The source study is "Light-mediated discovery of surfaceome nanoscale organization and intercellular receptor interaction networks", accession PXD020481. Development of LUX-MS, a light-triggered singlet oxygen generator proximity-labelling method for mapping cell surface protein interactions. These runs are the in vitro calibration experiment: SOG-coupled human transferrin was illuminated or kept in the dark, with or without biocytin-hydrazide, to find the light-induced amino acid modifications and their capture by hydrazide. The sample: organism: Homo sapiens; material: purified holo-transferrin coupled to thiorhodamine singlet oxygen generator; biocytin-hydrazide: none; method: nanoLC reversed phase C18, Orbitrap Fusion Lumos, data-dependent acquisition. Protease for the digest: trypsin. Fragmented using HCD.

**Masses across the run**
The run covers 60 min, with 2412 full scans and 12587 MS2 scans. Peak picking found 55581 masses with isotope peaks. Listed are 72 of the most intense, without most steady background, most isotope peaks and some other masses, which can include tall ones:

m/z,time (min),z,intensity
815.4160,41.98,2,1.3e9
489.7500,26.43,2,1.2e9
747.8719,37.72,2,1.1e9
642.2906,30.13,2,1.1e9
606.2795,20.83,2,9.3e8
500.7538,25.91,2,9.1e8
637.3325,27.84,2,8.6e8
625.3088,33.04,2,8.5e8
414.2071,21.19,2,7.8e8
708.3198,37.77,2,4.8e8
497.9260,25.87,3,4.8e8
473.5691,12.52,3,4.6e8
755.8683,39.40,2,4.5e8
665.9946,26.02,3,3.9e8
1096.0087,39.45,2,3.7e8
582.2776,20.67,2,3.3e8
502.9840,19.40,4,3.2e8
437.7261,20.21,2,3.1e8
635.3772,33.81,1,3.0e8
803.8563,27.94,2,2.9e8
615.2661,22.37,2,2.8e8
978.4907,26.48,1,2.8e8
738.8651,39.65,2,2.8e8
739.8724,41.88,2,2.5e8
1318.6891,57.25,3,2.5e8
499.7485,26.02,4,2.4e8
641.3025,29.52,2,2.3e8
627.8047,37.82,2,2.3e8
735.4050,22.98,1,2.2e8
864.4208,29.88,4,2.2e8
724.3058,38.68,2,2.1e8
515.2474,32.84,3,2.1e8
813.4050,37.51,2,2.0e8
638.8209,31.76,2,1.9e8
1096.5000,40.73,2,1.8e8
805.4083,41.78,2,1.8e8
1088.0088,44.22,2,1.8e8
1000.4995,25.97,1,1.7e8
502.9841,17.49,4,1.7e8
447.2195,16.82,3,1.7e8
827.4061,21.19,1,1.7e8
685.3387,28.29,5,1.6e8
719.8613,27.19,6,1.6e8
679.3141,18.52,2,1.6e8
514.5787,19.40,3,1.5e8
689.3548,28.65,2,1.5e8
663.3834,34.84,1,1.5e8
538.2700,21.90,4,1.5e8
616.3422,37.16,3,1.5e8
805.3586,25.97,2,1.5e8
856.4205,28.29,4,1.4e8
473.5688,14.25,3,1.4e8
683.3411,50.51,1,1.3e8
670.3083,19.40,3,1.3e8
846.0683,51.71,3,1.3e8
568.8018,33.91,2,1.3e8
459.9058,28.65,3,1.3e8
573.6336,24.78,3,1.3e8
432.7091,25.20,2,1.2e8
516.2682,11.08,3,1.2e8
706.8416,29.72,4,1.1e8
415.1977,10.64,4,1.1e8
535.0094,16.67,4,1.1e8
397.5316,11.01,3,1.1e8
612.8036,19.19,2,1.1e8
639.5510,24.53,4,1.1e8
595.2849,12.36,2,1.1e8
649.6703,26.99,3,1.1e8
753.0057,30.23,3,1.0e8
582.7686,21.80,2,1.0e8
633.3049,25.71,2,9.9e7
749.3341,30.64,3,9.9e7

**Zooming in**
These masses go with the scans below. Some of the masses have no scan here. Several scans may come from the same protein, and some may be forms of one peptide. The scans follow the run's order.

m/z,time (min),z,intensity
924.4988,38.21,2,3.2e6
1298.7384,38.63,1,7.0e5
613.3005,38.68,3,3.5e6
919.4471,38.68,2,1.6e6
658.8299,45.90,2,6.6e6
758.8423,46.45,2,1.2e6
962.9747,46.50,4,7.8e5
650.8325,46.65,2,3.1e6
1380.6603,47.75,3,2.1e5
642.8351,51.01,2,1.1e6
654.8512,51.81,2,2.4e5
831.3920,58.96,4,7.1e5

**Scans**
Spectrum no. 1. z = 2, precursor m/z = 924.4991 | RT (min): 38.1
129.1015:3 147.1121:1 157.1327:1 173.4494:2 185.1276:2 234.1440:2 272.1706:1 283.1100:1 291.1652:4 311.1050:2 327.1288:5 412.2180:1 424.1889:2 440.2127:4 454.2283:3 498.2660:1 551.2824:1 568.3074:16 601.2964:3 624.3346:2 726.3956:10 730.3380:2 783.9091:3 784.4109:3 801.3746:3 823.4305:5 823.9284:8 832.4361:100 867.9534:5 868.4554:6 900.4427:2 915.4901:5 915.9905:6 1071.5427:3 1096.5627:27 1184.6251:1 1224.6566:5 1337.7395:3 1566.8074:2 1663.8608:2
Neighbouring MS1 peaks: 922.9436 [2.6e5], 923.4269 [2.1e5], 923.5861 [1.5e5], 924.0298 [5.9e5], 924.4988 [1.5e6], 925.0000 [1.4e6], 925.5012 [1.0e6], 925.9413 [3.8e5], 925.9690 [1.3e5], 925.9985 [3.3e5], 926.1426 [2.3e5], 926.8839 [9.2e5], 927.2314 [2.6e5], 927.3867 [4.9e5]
Proposed peptide: no reliable match

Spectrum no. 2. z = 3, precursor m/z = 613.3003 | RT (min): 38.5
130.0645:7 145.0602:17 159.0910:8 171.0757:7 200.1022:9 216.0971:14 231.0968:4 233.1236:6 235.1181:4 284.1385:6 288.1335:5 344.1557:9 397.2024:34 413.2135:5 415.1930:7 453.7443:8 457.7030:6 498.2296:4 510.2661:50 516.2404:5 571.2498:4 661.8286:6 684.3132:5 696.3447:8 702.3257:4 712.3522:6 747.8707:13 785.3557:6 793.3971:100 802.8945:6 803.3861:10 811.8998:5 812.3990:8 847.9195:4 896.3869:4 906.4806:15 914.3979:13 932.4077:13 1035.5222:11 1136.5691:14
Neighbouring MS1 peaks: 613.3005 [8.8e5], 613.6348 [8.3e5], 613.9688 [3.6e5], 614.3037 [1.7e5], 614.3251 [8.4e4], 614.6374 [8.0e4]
Proposed peptide: SGAQATWTELPWPHEK
Posterior probability: 99%
Peaks accounted for: b2 at 145.0602, imm(W) at 159.0910, internal AQ at 200.1022, b3 at 216.0971, internal TE at 231.0968, internal PH at 235.1181, internal PW at 284.1385, internal TW at 288.1335, b4 at 344.1557, y6++ at 397.2024, y3 at 413.2135, b5 at 415.1930, y7++ at 453.7443, b6-H2O at 498.2296, y4 at 510.2661, b6 at 516.2404, y10++ at 661.8286, b7-H2O at 684.3132, y5 at 696.3447, b7 at 702.3257, y11++ at 712.3522, y12++ at 747.8707, b8-H2O at 785.3557, y6 at 793.3971, y13-H2O++ at 802.8945, y13-NH3++ at 803.3861, y13++ at 811.8998, y13++ isotope at 812.3990, y7 at 906.4806, b9-H2O at 914.3979, b9 at 932.4077, y8 at 1035.5222, y9 at 1136.5691

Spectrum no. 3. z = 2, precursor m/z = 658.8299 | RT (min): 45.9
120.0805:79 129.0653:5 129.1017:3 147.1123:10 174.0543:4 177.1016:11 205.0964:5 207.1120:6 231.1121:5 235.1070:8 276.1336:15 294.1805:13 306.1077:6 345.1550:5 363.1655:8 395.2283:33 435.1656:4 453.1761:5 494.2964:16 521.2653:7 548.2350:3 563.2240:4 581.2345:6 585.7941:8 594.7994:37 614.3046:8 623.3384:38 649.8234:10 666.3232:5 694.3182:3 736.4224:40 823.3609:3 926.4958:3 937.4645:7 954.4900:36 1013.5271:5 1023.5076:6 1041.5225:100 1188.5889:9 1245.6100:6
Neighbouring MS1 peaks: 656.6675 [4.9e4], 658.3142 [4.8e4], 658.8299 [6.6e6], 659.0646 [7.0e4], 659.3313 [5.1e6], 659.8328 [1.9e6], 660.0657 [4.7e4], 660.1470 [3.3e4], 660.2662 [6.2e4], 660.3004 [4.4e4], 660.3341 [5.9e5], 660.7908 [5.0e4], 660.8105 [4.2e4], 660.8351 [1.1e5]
Proposed peptide: AGFSW(diox)IEVTFK
Posterior probability: 90%
Peaks accounted for: imm(F) at 120.0805, b2 at 129.0653, y1-H2O at 129.1017, y1 at 147.1123, internal GF-CO at 177.1016, internal GF at 205.0964, internal FS-CO at 207.1120, internal FS at 235.1070, b3 at 276.1336, y2 at 294.1805, internal SW(diox) at 306.1077, b4-H2O at 345.1550, b4 at 363.1655, y3 at 395.2283, internal FSW(diox)-H2O at 435.1656, internal FSW(diox) at 453.1761, y4 at 494.2964, y8++ at 521.2653, internal SW(diox)IE at 548.2350, b5-H2O at 563.2240, b5 at 581.2345, y9-H2O++ at 585.7941, y9++ at 594.7994, y10-H2O++ at 614.3046, y5 at 623.3384, prec-H2O++ at 649.8234, a6 at 666.3232, b6 at 694.3182, y6 at 736.4224, b7 at 823.3609, y7-NH3 at 937.4645, y7 at 954.4900, y8-H2O at 1023.5076, y8 at 1041.5225, y9 at 1188.5889, y10 at 1245.6100

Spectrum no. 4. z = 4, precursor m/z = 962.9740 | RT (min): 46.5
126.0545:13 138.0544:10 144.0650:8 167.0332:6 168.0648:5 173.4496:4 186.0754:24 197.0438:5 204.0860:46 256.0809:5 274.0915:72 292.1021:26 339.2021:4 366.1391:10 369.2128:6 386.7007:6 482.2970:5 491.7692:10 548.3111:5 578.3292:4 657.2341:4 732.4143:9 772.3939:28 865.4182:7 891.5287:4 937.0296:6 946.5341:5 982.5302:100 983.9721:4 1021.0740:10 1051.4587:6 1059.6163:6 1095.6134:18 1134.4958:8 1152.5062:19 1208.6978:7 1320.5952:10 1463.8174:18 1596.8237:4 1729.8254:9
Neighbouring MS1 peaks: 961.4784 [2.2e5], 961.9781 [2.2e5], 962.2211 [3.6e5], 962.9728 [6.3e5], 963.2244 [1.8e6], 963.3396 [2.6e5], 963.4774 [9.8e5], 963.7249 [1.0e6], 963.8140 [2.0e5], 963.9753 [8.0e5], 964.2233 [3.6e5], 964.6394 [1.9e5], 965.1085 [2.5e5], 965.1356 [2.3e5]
Proposed peptide: unassigned

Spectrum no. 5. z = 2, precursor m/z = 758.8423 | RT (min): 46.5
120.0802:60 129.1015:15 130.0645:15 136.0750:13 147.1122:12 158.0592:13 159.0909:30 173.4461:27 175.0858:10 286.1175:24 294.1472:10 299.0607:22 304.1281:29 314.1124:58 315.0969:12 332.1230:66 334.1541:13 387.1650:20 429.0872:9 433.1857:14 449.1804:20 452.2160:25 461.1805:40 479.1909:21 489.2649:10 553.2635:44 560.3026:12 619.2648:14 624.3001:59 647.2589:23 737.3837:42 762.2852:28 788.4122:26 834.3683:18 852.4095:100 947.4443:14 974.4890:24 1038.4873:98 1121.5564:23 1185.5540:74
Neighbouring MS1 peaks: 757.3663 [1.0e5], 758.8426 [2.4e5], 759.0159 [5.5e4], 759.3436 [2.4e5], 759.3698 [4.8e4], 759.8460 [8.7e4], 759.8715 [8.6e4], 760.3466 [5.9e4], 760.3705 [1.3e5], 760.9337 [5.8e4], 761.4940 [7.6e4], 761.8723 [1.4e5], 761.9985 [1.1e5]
Proposed peptide: EW(ox)FWDLATGTM(ox)K
Posterior probability: 75%
Alternative assignments: another sequence or form (prob. 25%)
Peaks accounted for: imm(F) at 120.0802, y1-H2O at 129.1015, y1 at 147.1122, imm(W) at 159.0909, y2 at 294.1472, a2 at 304.1281, b2-H2O at 314.1124, b2 at 332.1230, internal FW at 334.1541, internal FWD at 449.1804, y4 at 452.2160, b3-H2O at 461.1805, b3 at 479.1909, y5-CH4SO at 489.2649, y5 at 553.2635, y6-CH4SO at 560.3026, y6 at 624.3001, b4-H2O at 647.2589, y7 at 737.3837, b5-H2O at 762.2852, y8-CH4SO at 788.4122, y8 at 852.4095, y9-CH4SO at 974.4890, y9 at 1038.4873, y10-CH4SO at 1121.5564, y10 at 1185.5540

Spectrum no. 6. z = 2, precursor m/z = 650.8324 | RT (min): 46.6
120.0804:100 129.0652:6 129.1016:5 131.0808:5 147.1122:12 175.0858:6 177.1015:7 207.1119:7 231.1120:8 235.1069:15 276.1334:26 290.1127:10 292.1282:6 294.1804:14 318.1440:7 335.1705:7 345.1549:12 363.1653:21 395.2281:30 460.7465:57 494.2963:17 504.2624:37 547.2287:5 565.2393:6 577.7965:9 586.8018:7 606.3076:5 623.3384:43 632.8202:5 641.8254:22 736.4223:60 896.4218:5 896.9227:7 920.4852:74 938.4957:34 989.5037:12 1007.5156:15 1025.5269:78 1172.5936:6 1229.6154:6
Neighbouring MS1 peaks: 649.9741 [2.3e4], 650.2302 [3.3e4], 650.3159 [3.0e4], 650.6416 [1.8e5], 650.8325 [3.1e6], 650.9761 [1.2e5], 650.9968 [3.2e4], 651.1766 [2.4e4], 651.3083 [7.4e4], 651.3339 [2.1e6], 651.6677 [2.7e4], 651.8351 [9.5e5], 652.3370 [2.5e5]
Compared with scan 3, this peptide measures about 15.99 Da lighter. Shared peaks include scan 3's b3, b4, y1, y2, y3, y4, y5 and y6. Moved by the same mass, divided by the ion's charge: scan 3's b5 to 565.2393, y7 to 938.4957, y8 to 1025.5269, y9 to 1172.5936, y9++ to 586.8018.
Proposed peptide: AGFSW(ox)IEVTFK
Posterior probability: 90%
Peaks accounted for: imm(F) at 120.0804, b2 at 129.0652, y1-H2O at 129.1016, y1 at 147.1122, internal FS-CO at 207.1119, internal FS at 235.1069, b3 at 276.1334, internal SW(ox) at 290.1127, internal GFS at 292.1282, y2 at 294.1804, a4 at 335.1705, b4-H2O at 345.1549, b4 at 363.1653, y3 at 395.2281, y7-H2O++ at 460.7465, y4 at 494.2963, y8-H2O++ at 504.2624, b5-H2O at 547.2287, b5 at 565.2393, y9-H2O++ at 577.7965, y9++ at 586.8018, y5-NH3 at 606.3076, y5 at 623.3384, prec-H2O++ at 641.8254, y6 at 736.4223, y7-H2O at 920.4852, y7 at 938.4957, y8-H2O at 1007.5156, y8 at 1025.5269, y9 at 1172.5936, y10 at 1229.6154

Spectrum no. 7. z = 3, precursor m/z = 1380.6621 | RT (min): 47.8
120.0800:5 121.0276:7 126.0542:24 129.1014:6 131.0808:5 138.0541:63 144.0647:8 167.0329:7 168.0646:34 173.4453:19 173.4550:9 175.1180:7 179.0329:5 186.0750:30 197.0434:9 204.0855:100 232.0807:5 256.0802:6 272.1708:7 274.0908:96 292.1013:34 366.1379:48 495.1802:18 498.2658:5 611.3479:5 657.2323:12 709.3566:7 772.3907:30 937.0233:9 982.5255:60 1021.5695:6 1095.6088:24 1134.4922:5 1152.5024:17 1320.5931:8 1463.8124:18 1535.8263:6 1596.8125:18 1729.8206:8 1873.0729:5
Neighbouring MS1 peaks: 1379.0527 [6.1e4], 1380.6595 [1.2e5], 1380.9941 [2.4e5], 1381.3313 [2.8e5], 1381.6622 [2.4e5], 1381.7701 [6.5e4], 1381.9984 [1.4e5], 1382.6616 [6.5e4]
Proposed peptide: not identified

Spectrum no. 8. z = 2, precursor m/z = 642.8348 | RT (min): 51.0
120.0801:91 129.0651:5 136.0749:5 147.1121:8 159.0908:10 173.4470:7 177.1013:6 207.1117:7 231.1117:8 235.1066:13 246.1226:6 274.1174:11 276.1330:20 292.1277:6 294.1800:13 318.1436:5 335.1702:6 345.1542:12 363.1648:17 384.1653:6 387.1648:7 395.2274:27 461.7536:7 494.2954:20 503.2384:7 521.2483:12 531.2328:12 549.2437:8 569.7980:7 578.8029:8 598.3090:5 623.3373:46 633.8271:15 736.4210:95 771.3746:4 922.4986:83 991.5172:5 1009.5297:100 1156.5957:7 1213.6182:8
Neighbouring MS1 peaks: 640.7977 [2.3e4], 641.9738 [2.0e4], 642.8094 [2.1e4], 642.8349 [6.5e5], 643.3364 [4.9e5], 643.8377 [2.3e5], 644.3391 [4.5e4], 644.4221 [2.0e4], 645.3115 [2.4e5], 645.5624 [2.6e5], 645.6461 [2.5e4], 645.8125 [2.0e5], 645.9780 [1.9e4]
Against scan 6, the neutral mass is about 16.00 Da lighter. The peaks in common include that scan's b3, b4, y1, y2, y3, y4, y5 and y6. Shifted by that mass, divided by the ion's charge: scan 6's b5 to 549.2437, y7 to 922.4986, y8 to 1009.5297, y9 to 1156.5957, y9++ to 578.8029.
Proposed peptide: AGFSWIEVTFK
Posterior probability: 99%
Peaks accounted for: imm(F) at 120.0801, b2 at 129.0651, y1 at 147.1121, imm(W) at 159.0908, internal FS-CO at 207.1117, internal FS at 235.1066, internal SW-CO at 246.1226, internal SW at 274.1174, b3 at 276.1330, internal GFS at 292.1277, y2 at 294.1800, a4 at 335.1702, b4-H2O at 345.1542, b4 at 363.1648, y3 at 395.2274, y7++ at 461.7536, y4 at 494.2954, a5 at 521.2483, b5-H2O at 531.2328, b5 at 549.2437, y9-H2O++ at 569.7980, y9++ at 578.8029, y10-H2O++ at 598.3090, y5 at 623.3373, prec-H2O++ at 633.8271, y6 at 736.4210, y7 at 922.4986, y8-H2O at 991.5172, y8 at 1009.5297, y9 at 1156.5957, y10 at 1213.6182

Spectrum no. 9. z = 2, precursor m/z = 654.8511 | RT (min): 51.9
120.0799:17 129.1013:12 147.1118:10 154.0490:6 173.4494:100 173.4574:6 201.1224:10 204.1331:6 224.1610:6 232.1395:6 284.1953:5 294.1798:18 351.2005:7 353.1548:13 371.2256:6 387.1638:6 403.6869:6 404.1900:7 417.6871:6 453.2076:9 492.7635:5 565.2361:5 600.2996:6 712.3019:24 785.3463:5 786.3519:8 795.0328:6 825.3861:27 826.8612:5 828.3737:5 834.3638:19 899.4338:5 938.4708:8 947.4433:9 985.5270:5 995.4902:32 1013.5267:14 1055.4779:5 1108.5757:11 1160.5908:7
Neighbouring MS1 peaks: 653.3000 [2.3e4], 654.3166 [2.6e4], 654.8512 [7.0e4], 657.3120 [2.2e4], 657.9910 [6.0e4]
Proposed peptide: VTIGLLFW(diox)DGR
Posterior probability: 90%
Peaks accounted for: imm(F) at 120.0799, b2 at 201.1224, y2 at 232.1395, internal IGL at 284.1953, b4 at 371.2256, y6-H2O++ at 404.1900, y4 at 565.2361, y5 at 712.3019, y6 at 825.3861, y7 at 938.4708, y8 at 995.4902, y9 at 1108.5757

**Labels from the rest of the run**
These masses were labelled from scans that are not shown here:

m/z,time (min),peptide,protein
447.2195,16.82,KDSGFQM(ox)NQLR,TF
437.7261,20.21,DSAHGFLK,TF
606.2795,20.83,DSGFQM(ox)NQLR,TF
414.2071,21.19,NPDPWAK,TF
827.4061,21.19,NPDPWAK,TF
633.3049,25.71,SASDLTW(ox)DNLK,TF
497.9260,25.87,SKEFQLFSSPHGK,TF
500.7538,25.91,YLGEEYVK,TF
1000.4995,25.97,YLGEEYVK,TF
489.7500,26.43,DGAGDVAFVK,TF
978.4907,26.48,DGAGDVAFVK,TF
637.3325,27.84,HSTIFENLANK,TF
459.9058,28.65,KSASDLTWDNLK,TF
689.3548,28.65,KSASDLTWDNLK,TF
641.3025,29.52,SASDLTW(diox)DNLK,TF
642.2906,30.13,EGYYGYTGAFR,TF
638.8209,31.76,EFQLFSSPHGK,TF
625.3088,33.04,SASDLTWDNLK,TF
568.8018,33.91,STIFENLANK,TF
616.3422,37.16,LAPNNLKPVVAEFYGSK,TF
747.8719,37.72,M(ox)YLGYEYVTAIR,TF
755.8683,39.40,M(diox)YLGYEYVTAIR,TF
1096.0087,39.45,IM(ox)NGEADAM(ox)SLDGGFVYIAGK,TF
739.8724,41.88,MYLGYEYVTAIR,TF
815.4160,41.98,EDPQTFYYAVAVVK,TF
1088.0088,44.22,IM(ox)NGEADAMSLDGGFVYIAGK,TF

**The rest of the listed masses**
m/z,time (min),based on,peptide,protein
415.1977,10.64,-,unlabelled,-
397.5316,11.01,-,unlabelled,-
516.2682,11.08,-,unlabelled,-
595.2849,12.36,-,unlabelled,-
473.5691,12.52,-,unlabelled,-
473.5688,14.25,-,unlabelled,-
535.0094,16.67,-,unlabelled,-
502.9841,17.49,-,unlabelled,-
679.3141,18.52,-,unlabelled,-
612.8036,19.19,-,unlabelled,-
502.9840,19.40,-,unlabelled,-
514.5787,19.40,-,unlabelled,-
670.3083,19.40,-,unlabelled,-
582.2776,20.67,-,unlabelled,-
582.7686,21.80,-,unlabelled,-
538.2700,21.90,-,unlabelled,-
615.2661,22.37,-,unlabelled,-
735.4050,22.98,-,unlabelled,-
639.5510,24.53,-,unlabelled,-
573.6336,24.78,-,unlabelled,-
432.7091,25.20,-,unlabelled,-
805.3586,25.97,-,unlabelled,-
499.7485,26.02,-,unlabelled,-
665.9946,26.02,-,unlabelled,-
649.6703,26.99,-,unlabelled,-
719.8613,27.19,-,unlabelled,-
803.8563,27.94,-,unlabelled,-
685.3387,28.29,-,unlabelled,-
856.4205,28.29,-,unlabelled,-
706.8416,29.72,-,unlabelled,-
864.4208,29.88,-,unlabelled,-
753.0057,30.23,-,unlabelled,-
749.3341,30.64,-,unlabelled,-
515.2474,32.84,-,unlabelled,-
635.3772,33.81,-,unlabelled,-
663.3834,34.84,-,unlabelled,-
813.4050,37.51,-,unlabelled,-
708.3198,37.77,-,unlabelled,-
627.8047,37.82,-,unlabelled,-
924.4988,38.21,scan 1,unlabelled,-
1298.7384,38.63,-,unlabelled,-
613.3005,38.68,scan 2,SGAQATWTELPWPHEK,HPX
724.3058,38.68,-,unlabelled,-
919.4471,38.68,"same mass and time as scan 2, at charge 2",SGAQATWTELPWPHEK,HPX
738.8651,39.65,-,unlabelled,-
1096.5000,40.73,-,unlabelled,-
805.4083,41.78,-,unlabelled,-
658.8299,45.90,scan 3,AGFSW(diox)IEVTFK,ITIH4
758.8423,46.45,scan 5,EW(ox)FWDLATGTM(ox)K (uncertain),"HPX, if the peptide is right"
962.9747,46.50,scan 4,unlabelled,-
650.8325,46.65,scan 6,AGFSW(ox)IEVTFK,ITIH4
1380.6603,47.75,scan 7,unlabelled,-
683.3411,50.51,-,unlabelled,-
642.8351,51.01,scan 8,AGFSWIEVTFK,ITIH4
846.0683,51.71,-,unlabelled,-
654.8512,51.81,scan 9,VTIGLLFW(diox)DGR,ITIH4
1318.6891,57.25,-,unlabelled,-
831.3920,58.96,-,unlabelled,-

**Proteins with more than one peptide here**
- Scans 3, 6, 8 and 9: 2 peptides of Inter-alpha-trypsin inhibitor heavy chain H4 (ITIH4, Q14624). These scans cover residues 778-788 and 843-853 of its 930 residues.